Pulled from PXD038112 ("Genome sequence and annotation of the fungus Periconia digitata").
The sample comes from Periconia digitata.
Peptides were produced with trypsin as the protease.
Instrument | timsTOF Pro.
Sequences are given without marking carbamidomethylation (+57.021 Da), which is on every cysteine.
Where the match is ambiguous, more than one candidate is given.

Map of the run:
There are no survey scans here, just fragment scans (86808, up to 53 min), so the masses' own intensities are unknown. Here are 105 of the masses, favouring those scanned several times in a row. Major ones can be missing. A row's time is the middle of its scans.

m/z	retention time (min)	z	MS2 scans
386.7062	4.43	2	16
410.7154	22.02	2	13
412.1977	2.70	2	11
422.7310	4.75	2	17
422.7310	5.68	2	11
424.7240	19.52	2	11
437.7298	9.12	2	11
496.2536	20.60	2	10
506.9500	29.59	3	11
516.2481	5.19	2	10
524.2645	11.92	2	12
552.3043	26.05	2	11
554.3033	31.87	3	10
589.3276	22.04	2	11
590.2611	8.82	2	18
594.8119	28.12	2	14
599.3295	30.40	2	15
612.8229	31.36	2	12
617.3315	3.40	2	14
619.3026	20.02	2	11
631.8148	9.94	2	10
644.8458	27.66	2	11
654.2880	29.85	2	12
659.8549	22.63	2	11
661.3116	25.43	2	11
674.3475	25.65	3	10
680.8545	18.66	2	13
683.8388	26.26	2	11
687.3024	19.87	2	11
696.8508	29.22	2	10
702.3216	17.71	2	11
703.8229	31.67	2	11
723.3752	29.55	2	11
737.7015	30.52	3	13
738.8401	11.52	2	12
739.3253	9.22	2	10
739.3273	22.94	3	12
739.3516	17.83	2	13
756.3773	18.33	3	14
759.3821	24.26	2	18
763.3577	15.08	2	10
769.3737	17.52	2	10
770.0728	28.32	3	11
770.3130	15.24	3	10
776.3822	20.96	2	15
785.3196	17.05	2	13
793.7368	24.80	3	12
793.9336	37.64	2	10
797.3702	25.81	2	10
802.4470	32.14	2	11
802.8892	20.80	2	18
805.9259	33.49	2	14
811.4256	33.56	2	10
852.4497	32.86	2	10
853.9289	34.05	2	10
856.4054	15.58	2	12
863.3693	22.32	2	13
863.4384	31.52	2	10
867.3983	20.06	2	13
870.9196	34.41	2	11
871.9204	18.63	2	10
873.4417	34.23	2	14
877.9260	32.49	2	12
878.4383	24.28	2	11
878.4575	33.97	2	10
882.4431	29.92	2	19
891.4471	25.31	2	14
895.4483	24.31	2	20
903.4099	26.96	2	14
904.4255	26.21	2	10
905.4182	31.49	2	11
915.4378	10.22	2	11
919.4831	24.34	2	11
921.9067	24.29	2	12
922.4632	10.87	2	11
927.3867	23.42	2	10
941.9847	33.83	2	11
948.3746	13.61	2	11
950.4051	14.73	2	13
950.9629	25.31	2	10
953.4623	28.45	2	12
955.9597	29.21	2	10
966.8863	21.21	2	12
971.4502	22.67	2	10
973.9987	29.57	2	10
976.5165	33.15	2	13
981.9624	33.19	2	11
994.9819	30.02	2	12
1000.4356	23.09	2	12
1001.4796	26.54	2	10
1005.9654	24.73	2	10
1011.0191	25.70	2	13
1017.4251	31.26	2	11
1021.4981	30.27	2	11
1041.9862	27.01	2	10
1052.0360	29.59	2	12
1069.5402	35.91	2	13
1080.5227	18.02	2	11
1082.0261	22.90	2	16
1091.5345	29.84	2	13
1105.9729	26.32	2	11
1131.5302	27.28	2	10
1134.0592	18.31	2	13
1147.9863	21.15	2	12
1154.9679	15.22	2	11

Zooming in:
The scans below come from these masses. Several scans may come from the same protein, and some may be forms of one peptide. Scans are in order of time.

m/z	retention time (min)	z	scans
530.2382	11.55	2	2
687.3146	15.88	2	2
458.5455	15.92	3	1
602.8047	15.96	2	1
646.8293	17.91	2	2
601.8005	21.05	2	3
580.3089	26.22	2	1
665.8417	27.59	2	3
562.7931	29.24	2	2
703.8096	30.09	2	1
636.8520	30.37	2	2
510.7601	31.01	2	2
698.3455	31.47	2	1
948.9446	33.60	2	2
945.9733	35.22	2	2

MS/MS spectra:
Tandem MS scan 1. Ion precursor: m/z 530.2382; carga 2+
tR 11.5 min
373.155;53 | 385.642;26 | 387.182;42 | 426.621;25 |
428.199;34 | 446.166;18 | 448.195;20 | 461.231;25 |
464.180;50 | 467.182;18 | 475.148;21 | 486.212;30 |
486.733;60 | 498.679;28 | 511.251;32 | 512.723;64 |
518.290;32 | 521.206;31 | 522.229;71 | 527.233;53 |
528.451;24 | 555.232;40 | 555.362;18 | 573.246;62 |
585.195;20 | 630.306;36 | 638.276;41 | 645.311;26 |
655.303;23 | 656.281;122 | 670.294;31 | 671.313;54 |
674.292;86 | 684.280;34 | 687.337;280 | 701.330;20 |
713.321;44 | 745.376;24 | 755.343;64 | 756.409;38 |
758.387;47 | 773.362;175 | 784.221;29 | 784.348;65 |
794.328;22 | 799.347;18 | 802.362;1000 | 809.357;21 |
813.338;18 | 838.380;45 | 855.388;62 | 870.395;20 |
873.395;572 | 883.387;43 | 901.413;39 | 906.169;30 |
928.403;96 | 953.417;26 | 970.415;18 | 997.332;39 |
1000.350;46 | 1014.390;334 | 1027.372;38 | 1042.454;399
What it could be: {"WADGTRPADA": "outside chance"}
Fragment assignments: 373.16: b_3; 428.20: y_9-18(2+); 670.29: b_6-17; 687.34: y_7; 784.35: y_8-18; 802.36: y_8; 838.38: b_8-17; 855.39: y_9-18; 873.40: y_9; 953.42: b_9-17

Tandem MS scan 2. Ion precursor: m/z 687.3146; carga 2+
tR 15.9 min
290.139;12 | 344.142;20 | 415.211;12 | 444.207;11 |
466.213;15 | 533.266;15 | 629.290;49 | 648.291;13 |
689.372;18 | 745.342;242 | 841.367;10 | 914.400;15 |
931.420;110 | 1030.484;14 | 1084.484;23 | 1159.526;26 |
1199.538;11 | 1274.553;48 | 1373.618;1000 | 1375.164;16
What it could be: {"VDEVWPDKDDR": "secure"}
Fragment assignments: 290.14: y_2; 344.14: b_3; 466.21: y_7(2+); 533.27: y_4; 629.29: b_5; 648.29: y_5; 745.34: y_6; 841.37: b_7; 914.40: y_7-17; 931.42: y_7; 1030.48: y_8; 1084.48: b_9; 1159.53: y_9; 1274.55: y_10; 1373.62: precursor

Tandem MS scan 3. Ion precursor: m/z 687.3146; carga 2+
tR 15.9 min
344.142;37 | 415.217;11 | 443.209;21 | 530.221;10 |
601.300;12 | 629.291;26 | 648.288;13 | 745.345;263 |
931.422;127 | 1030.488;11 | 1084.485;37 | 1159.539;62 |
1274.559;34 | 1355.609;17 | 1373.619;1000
Same precursor as scan 2 and at about the same time. Recurring here: that scan's b_5, b_9, y_5, y_6, y_7, y_8, y_9 and y_10.
What it could be: {"VDEVWPDKDDR": "secure"}
Fragment assignments: 344.14: b_3; 415.22: a_4; 443.21: b_4; 530.22: int DEVW; 629.29: b_5; 648.29: y_5; 745.35: y_6; 931.42: y_7; 1030.49: y_8; 1084.49: b_9; 1159.54: y_9; 1274.56: y_10; 1373.62: precursor

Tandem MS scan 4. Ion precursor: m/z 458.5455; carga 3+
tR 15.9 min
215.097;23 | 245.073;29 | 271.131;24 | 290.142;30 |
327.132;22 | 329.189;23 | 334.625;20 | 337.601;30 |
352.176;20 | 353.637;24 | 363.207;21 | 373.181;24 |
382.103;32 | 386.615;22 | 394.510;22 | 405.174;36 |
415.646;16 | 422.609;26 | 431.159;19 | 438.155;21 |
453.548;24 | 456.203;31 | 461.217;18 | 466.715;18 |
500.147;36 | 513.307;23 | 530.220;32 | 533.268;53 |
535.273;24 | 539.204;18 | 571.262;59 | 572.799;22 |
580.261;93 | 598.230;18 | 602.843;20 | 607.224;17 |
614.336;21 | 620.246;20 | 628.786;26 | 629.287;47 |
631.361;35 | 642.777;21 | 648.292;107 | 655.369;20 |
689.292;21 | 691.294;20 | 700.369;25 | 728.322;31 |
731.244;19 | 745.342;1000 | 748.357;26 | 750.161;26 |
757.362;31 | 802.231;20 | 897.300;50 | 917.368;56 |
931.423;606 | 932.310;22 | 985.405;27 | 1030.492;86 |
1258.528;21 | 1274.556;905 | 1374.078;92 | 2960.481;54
The same neutral mass as scan 2, at another charge and at about the same time. The peaks in common include scan 2's b_5, y_2, y_4, y_5, y_6, y_7, y_8 and y_10.
What it could be: {"VDEVWPDKDDR": "secure"}
Fragment assignments: 290.14: y_2; 373.18: y_6(2+); 405.17: y_3; 530.22: int DEVW; 533.27: y_4; 571.26: y_9-18(2+); 580.26: y_9(2+); 628.79: y_10-18(2+); 629.29: b_5; 648.29: y_5; 728.32: y_6-17; 745.34: y_6; 931.42: y_7; 1030.49: y_8; 1274.56: y_10

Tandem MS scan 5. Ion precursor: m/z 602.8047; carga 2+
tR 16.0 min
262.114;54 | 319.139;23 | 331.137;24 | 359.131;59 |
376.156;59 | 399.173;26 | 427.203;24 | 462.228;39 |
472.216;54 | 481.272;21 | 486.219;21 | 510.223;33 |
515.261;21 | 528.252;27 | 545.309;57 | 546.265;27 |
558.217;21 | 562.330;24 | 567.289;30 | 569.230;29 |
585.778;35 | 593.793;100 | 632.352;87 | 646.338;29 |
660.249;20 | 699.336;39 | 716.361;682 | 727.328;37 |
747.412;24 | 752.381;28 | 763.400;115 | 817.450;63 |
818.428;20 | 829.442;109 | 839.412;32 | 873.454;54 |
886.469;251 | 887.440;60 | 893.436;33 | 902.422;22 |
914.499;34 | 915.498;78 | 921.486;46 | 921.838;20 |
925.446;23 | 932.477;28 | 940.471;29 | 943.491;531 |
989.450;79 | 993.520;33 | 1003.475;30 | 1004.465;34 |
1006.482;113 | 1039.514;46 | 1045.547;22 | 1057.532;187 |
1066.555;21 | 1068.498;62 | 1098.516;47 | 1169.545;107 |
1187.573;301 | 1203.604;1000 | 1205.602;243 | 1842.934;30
What it could be: {"FNGGINGQEIR": "secure"}
Fragment assignments: 262.11: b_2; 319.14: b_3; 359.13: b_4-17; 376.16: b_4; 472.22: b_5-17; 545.31: y_4; 593.79: precursor-18(2+); 699.34: y_6-17; 716.36: y_6; 829.44: y_7; 886.47: y_8; 943.49: y_9; 1039.51: y_10-18; 1057.53: y_10

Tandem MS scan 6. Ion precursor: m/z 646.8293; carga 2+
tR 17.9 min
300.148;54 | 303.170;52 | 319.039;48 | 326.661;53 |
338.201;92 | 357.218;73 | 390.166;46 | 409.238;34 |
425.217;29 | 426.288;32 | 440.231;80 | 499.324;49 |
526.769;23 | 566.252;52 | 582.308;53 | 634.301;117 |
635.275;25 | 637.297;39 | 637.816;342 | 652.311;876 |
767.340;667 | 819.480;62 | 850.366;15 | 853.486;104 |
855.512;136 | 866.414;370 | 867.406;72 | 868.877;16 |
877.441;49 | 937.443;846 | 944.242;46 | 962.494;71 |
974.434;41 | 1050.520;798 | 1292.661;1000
What it could be: {"ELLAVDPDHQR": "secure"}
Fragment assignments: 303.17: y_2; 326.66: y_5(2+); 338.20: b_3-18; 409.24: b_4-18; 440.23: y_3; 582.31: y_10(2+); 634.30: y_5-18; 635.28: y_5-17; 637.82: precursor-18(2+); 652.31: y_5; 767.34: y_6; 866.41: y_7; 937.44: y_8; 1050.52: y_9

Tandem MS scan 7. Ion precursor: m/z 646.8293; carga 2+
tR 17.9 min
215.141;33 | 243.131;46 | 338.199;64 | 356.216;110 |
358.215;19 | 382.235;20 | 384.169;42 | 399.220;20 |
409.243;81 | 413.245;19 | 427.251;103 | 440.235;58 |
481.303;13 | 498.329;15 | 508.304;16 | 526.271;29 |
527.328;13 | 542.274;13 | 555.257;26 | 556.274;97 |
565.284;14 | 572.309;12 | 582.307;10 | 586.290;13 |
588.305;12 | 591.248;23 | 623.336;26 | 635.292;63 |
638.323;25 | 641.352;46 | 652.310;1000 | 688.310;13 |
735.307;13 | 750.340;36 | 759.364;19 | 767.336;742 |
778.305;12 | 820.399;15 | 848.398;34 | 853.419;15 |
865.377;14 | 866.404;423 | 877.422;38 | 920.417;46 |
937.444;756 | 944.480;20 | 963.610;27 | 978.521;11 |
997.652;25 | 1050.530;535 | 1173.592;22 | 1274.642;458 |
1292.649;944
Same precursor as scan 6 and at about the same time. Recurring here: scan 6's y_3, y_5, y_6, y_7, y_8, y_9 and y_10(2+).
What it could be: {"ELLAVDPDHQR": "secure"}
Fragment assignments: 215.14: a_2; 243.13: b_2; 338.20: b_3-18; 356.22: b_3; 384.17: y_6(2+); 399.22: int LAVD; 409.24: b_4-18; 427.25: b_4; 440.24: y_3; 508.30: b_5-18; 555.26: y_4; 582.31: y_10(2+); 623.34: b_6-18; 635.29: y_5-17; 638.32: precursor-17(2+); 641.35: b_6; 652.31: y_5; 767.34: y_6; 848.40: y_7-18; 853.42: b_8; 866.40: y_7; 920.42: y_8-17; 937.44: y_8; 1050.53: y_9; 1292.65: precursor

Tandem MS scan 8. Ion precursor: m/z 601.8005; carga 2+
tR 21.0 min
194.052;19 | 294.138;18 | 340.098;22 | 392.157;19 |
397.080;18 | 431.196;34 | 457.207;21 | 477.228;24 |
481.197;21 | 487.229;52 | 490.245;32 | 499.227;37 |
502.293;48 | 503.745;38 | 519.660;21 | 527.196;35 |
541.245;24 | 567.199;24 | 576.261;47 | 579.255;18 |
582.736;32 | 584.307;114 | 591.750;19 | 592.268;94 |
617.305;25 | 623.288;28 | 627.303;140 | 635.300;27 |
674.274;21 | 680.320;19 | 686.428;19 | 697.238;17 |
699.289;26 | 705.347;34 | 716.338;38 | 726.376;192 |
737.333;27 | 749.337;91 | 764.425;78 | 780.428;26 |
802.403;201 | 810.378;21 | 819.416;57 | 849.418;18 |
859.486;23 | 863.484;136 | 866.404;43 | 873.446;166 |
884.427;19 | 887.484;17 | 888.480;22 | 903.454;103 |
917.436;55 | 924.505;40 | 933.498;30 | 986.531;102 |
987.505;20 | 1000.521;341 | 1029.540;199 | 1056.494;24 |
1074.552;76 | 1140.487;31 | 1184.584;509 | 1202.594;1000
What it could be: {"ESLFVHDIDK": "probable"}
Fragment assignments: 477.23: b_4; 490.25: y_4; 627.30: y_5; 726.38: y_6; 810.38: b_7-18; 873.45: y_7; 986.53: y_8; 1056.49: b_9; 1202.59: precursor

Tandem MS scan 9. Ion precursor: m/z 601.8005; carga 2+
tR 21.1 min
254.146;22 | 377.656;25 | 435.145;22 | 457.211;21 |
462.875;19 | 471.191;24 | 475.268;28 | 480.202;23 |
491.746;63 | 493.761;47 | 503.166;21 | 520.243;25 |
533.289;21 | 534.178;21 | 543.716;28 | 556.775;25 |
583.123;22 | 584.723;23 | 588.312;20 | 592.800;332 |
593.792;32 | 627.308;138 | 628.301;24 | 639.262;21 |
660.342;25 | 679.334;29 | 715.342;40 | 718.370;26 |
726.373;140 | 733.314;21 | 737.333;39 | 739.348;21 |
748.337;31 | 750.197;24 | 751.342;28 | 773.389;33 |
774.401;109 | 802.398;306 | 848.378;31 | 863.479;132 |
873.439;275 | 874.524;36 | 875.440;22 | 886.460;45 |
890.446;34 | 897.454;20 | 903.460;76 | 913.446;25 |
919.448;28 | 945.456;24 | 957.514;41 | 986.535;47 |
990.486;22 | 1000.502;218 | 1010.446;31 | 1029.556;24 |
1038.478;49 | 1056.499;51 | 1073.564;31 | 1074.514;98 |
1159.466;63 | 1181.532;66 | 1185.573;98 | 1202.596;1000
The same precursor as scan 8 and at about the same time. The peaks in common include that scan's b_9, y_5, y_6, y_7 and y_8.
What it could be: {"ESLFVHDIDK": "secure"}
Fragment assignments: 493.76: y_8(2+); 592.80: precursor-18(2+); 627.31: y_5; 726.37: y_6; 873.44: y_7; 986.54: y_8; 1038.48: b_9-18; 1056.50: b_9; 1073.56: y_9; 1202.60: precursor

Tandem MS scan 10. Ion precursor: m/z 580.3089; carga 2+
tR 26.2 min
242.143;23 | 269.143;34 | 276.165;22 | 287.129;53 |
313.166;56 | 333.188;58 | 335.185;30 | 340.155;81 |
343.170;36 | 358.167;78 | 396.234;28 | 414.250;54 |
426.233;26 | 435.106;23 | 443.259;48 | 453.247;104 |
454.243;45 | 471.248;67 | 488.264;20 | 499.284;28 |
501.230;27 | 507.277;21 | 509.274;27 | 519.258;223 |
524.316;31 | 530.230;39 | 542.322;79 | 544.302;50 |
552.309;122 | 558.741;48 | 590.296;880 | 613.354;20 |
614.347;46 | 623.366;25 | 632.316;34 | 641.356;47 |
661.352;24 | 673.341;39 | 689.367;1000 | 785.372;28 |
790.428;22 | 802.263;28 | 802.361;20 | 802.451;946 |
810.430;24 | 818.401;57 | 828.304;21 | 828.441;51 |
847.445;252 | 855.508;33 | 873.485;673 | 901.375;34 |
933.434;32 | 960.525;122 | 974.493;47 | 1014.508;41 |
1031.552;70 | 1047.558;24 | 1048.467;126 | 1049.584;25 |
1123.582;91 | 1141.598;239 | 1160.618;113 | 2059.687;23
What it could be: {"GAGTALVAWGTR": "secure"}
Fragment assignments: 276.17: y_2; 287.13: b_4; 333.19: y_3; 340.16: b_5-18; 358.17: b_5; 443.26: a_6; 453.25: b_6-18; 471.25: b_6; 507.28: y_10-18(2+); 519.26: y_4; 552.31: b_7-18; 590.30: y_5; 641.36: b_8; 689.37: y_6; 802.45: y_7; 873.49: y_8; 1014.51: y_10-17; 1031.55: y_10

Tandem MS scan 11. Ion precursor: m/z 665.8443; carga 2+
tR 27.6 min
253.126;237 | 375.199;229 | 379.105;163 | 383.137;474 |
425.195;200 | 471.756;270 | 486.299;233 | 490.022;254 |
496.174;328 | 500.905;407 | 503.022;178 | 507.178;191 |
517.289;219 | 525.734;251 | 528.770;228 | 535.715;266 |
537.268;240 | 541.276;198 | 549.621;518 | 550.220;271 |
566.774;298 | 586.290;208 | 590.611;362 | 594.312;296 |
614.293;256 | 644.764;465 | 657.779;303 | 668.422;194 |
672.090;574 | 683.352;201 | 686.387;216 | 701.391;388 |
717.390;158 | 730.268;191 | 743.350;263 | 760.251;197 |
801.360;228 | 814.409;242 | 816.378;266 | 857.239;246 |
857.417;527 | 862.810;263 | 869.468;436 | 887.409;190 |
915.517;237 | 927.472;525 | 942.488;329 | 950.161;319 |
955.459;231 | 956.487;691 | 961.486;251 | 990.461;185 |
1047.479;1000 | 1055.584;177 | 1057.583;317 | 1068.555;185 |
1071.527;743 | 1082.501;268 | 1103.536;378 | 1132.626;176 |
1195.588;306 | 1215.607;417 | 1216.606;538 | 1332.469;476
What it could be: unknown

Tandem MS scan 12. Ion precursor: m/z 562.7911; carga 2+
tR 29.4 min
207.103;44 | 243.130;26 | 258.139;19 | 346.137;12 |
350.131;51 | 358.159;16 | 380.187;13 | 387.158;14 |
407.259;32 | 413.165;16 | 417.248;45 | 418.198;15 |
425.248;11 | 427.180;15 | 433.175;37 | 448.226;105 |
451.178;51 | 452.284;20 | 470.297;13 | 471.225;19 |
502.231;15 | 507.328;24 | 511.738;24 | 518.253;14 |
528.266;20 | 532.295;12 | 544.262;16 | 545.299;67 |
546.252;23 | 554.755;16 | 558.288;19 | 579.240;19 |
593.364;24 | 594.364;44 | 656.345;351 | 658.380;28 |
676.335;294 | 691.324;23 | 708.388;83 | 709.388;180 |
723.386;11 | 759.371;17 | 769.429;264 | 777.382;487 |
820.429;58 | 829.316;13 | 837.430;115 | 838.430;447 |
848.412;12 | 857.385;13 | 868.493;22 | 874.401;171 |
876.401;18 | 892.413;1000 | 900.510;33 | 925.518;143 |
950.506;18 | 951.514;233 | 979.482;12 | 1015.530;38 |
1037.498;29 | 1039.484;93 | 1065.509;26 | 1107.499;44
What it could be: {"SSLEDSVFLK": "favoured"}
Fragment assignments: 407.26: y_3; 593.36: y_5; 708.39: y_6; 837.43: y_7; 950.51: y_8
Probably co-isolated: SFDTLDSWR, 2+, precursor 563.76. Ions: 350.13: b_3; 448.23: y_3; 451.18: b_4; 676.34: y_5; 777.38: y_6; 892.41: y_7; 1039.48: y_8

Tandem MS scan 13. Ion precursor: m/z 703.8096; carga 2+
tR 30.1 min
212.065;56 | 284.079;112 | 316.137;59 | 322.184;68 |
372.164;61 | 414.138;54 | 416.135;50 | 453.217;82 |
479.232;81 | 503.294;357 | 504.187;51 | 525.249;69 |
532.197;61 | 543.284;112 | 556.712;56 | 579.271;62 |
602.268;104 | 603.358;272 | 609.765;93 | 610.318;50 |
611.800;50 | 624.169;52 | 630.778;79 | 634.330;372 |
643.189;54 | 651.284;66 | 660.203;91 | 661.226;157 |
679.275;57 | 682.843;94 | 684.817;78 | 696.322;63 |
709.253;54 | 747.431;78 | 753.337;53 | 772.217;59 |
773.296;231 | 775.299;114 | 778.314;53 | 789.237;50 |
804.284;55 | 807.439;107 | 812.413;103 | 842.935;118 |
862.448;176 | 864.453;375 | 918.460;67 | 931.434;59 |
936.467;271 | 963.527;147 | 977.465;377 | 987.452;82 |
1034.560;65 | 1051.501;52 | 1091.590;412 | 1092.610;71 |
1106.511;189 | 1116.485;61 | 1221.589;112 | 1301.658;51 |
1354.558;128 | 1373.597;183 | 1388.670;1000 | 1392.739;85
What it could be: {"DANEDDLMGSLAR": "secure"}
Fragment assignments: 503.29: y_5; 602.27: y_11-17(2+); 634.33: y_6; 643.19: b_6-17; 660.20: b_6; 747.43: y_7; 773.30: b_7; 862.45: y_8; 977.47: y_9; 1106.51: y_10
Probably co-isolated: WQGAVGGYELIGR, 2+, precursor 703.36. Ions: 372.16: b_3; 807.44: y_7; 864.45: y_8; 963.53: y_9; 1034.56: y_10; 1091.59: y_11

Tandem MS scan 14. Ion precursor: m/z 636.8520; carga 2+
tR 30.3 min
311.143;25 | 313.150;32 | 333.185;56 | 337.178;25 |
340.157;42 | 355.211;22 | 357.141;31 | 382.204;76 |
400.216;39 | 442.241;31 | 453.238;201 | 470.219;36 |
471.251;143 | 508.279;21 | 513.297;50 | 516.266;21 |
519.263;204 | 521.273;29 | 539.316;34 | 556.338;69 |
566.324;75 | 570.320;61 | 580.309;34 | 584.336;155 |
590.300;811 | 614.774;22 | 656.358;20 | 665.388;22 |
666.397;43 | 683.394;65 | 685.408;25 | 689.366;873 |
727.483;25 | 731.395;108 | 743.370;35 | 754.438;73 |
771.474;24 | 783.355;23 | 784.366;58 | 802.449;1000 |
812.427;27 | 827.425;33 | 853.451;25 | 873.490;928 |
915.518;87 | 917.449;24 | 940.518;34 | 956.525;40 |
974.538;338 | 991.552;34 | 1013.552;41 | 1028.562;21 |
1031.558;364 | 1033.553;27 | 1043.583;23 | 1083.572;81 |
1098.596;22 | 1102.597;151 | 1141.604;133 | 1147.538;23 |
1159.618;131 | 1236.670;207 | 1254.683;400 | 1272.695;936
Compared with scan 10, this peptide measures about 113.09 Da heavier. Recurring here: that scan's y_3, y_4, y_5, y_6, y_7, y_8 and y_10. Moved by the same mass: that scan's b_4 to 400.22 (b_5 here), b_5 to 471.25 (b_6 here), b_6 to 584.34 (b_7 here), b_8 to 754.44 (b_9 here).
What it could be: {"LGAGTALVAWGTR": "secure"}
Fragment assignments: 333.19: y_3; 382.20: b_5-18; 400.22: b_5; 453.24: b_6-18; 471.25: b_6; 519.26: y_4; 556.34: a_7; 566.32: b_7-18; 580.31: y_12(2+); 584.34: b_7; 590.30: y_5; 665.39: b_8-18; 683.39: b_8; 689.37: y_6; 754.44: b_9; 802.45: y_7; 873.49: y_8; 940.52: b_10; 956.53: y_9-18; 974.54: y_9; 1013.55: y_10-18; 1031.56: y_10; 1098.60: b_12; 1102.60: y_11; 1141.60: y_12-18; 1159.62: y_12; 1272.70: precursor

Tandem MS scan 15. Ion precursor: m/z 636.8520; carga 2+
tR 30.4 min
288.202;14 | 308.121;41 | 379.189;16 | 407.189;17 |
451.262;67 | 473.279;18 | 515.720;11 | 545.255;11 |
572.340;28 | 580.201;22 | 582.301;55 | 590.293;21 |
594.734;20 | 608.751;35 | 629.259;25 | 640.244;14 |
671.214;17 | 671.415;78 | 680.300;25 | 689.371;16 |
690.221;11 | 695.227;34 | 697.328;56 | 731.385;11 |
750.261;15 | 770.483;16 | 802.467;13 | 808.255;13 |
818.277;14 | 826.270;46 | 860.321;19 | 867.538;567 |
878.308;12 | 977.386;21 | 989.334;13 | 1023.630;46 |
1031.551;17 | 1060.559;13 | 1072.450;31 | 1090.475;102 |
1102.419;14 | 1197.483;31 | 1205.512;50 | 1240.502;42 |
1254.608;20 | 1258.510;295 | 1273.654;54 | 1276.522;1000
Same precursor as scan 14 and at about the same time. Recurring here: that scan's y_5, y_6, y_7 and y_10.
What it could be: {"LGAGTALVAWGTR": "probable"}
Fragment assignments: 590.29: y_5; 689.37: y_6; 802.47: y_7; 1031.55: y_10
Probably co-isolated: SYGVPVVVAINR, 2+, precursor 637.36. Ions: 671.42: y_6; 770.48: y_7; 867.54: y_8; 1023.63: y_10

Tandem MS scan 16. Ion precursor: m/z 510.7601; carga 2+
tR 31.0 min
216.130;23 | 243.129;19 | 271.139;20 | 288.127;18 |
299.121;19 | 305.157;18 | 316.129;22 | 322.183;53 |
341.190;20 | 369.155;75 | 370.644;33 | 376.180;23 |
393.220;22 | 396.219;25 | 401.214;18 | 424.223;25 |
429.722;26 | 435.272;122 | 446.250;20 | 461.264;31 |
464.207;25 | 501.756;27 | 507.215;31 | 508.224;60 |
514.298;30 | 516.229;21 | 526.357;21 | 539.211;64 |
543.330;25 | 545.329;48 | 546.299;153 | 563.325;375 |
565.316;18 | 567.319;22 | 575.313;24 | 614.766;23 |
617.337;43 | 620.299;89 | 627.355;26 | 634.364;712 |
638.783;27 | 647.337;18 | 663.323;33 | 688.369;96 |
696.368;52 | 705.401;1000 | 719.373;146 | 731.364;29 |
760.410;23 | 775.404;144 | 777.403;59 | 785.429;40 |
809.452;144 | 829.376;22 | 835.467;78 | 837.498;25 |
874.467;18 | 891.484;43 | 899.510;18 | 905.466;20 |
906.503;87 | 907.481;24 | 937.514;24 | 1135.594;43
What it could be: {"EWAAQLFR": "secure"}
Fragment assignments: 271.14: int AAQ; 305.16: y_2-17; 316.13: b_2; 322.18: y_2; 369.16: b_3-18; 435.27: y_3; 446.25: y_7(2+); 501.76: precursor-18(2+); 546.30: y_4-17; 563.33: y_4; 617.34: y_5-17; 634.36: y_5; 688.37: y_6-17; 705.40: y_6; 829.38: b_7-17; 874.47: y_7-17; 891.48: y_7

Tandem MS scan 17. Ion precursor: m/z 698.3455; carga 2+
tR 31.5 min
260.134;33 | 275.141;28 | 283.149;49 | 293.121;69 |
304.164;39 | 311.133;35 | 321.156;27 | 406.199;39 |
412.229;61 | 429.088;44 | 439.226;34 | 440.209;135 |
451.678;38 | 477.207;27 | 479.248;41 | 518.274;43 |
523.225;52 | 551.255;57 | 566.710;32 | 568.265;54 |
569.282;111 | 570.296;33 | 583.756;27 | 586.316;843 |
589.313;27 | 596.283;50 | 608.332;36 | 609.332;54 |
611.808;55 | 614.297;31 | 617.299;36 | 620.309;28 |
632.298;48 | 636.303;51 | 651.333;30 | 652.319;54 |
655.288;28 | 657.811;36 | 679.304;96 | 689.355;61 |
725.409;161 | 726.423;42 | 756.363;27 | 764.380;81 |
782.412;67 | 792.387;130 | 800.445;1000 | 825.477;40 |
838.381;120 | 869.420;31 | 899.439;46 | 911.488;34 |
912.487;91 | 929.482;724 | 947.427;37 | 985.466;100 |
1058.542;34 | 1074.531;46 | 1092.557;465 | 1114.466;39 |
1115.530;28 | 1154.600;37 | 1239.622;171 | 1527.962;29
What it could be: {"GVFYETIPDNLK": "probable"}
Fragment assignments: 304.16: b_3; 440.21: int IPDN; 569.28: y_5-17; 586.32: y_5; 596.28: b_5; 611.81: y_10-17(2+); 620.31: y_10(2+); 679.30: b_6-18; 689.36: precursor-18(2+); 792.39: b_7-18; 800.45: y_7; 911.49: y_8-18; 929.48: y_8; 1074.53: y_9-18; 1092.56: y_9; 1239.62: y_10

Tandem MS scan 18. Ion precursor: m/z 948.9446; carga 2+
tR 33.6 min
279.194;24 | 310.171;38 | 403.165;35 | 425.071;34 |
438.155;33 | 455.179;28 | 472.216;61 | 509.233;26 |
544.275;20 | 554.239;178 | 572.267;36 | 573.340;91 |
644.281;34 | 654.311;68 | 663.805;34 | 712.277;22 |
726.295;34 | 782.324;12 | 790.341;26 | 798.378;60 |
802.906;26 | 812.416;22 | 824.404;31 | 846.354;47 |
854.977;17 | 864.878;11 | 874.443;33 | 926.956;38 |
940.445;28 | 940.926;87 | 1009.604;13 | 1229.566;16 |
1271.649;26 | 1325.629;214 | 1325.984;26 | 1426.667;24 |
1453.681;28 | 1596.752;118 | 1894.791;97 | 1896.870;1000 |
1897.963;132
What it could be: {"AVENGTPEFDALVEDYK": "probable"}
Fragment assignments: 310.17: y_2; 544.28: a_6; 554.24: y_4; 572.27: b_6; 654.31: y_11-18(2+); 798.38: b_8; 940.45: precursor-17(2+); 1325.63: y_11; 1426.67: y_12; 1896.87: precursor

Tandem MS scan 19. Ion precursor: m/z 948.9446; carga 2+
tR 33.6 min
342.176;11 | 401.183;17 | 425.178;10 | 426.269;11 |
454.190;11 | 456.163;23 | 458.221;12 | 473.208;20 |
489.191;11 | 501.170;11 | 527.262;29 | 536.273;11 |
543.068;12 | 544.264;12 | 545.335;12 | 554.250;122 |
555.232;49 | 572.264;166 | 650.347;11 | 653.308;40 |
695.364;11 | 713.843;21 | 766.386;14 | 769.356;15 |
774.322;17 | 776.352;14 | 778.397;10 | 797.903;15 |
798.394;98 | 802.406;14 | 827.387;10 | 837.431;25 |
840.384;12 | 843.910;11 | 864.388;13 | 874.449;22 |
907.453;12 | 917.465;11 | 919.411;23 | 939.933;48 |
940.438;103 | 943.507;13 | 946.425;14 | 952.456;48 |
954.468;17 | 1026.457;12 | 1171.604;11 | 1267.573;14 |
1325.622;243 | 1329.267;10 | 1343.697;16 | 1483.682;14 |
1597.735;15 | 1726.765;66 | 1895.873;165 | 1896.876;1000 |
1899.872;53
The same precursor as scan 18 and at about the same time. Recurring here: scan 18's b_6, y_4 and y_11.
What it could be: {"AVENGTPEFDALVEDYK": "secure"}
Fragment assignments: 454.19: b_5-17; 554.25: y_4; 555.23: b_6-17; 572.26: b_6; 653.31: y_5; 713.84: y_12(2+); 766.39: y_6; 837.43: y_7; 939.93: precursor-18(2+); 940.44: precursor-17(2+); 952.46: y_8; 1325.62: y_11; 1483.68: y_13; 1597.74: y_14; 1726.77: y_15; 1896.88: precursor

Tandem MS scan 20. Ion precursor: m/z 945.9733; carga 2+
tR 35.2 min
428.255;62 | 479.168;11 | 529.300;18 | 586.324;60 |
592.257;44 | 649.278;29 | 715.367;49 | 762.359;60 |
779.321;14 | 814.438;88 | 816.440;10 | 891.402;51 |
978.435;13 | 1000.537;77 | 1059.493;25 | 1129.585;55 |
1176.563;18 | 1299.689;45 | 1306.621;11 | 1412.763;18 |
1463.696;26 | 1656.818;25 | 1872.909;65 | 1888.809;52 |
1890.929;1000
What it could be: {"YADELGIESVVEGTPVGR": "secure"}
Fragment assignments: 428.26: y_4; 479.17: b_4; 529.30: y_5; 586.32: y_6; 592.26: b_5; 649.28: b_6; 715.37: y_7; 762.36: b_7; 814.44: y_8; 891.40: b_8; 978.44: b_9; 1000.54: y_10; 1059.49: b_10-18; 1129.59: y_11; 1176.56: b_11; 1299.69: y_13; 1412.76: y_14; 1463.70: b_14; 1656.82: y_16; 1890.93: precursor

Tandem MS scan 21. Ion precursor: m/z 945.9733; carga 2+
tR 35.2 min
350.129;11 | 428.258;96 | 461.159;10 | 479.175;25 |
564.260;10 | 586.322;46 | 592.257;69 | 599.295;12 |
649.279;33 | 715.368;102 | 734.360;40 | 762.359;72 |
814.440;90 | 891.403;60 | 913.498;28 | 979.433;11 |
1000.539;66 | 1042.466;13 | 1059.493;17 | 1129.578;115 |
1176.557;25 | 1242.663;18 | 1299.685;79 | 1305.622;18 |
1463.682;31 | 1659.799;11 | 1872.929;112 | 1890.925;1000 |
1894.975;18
The same precursor as scan 20 and at about the same time. Recurring here: scan 20's b_14, y_4, y_6, y_7, y_8, y_10, y_11 and y_13.
What it could be: {"YADELGIESVVEGTPVGR": "secure"}
Fragment assignments: 350.13: b_3; 428.26: y_4; 461.16: b_4-18; 479.18: b_4; 564.26: a_5; 586.32: y_6; 592.26: b_5; 649.28: b_6; 715.37: y_7; 762.36: b_7; 814.44: y_8; 891.40: b_8; 913.50: y_9; 1000.54: y_10; 1059.49: b_10-18; 1129.58: y_11; 1176.56: b_11; 1242.66: y_12; 1299.69: y_13; 1305.62: b_12; 1463.68: b_14; 1659.80: b_16; 1890.93: precursor

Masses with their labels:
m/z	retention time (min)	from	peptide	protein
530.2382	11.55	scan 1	WADGTRPADA (only a guess)	5'-deoxynucleotidase (A0A9W4UK60), if the peptide is right
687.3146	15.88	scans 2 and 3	VDEVWPDKDDR	N-acetyltransferase domain-containing protein (A0A9W4XSK8)
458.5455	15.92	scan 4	VDEVWPDKDDR	N-acetyltransferase domain-containing protein (A0A9W4XSK8)
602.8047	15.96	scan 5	FNGGINGQEIR	5'-deoxynucleotidase (A0A9W4UK60)
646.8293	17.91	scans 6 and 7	ELLAVDPDHQR	N-acetyltransferase domain-containing protein (A0A9W4XSK8)
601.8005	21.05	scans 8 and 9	ESLFVHDIDK	5'-deoxynucleotidase (A0A9W4UK60)
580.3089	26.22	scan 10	GAGTALVAWGTR	N-acetyltransferase domain-containing protein (A0A9W4XSK8)
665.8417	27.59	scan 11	unknown	-
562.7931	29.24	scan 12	SSLEDSVFLK (uncertain)	N-acetyltransferase domain-containing protein (A0A9W4XSK8), if the peptide is right
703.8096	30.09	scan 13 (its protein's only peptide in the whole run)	DANEDDLMGSLAR	Spermine/spermidine synthase (A0A9W4URS9) (rests on one peptide)
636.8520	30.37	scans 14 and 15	LGAGTALVAWGTR	N-acetyltransferase domain-containing protein (A0A9W4XSK8)
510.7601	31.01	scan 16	EWAAQLFR	5'-deoxynucleotidase (A0A9W4UK60)
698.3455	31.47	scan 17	GVFYETIPDNLK	Pyridoxamine 5'-phosphate oxidase putative domain-containing protein (A0A9W4XHA5)
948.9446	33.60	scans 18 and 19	AVENGTPEFDALVEDYK	Pyridoxamine 5'-phosphate oxidase putative domain-containing protein (A0A9W4XHA5)
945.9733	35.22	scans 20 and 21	YADELGIESVVEGTPVGR	N-acetyltransferase domain-containing protein (A0A9W4XSK8)

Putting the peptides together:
- Scans 2, 3, 4, 6, 7, 10, 14, 15, 20 and 21: 5 peptides of N-acetyltransferase domain-containing protein (PDIGIT_LOCUS15266, A0A9W4XSK8). These scans cover residues 172-182 and 212-253 of its 293 residues. Scan 12 may belong here too.
- Scans 5, 8, 9 and 16: 3 peptides of 5'-deoxynucleotidase (PDIGIT_LOCUS10582, A0A9W4UK60). These scans cover residues 158-168, 181-190 and 227-234 of its 258 residues. Scan 1 may belong here too.
- Scans 17, 18 and 19: 2 peptides of Pyridoxamine 5'-phosphate oxidase putative domain-containing protein (PDIGIT_LOCUS4667, A0A9W4XHA5). These scans cover residues 2-13 and 99-115 of its 266 residues.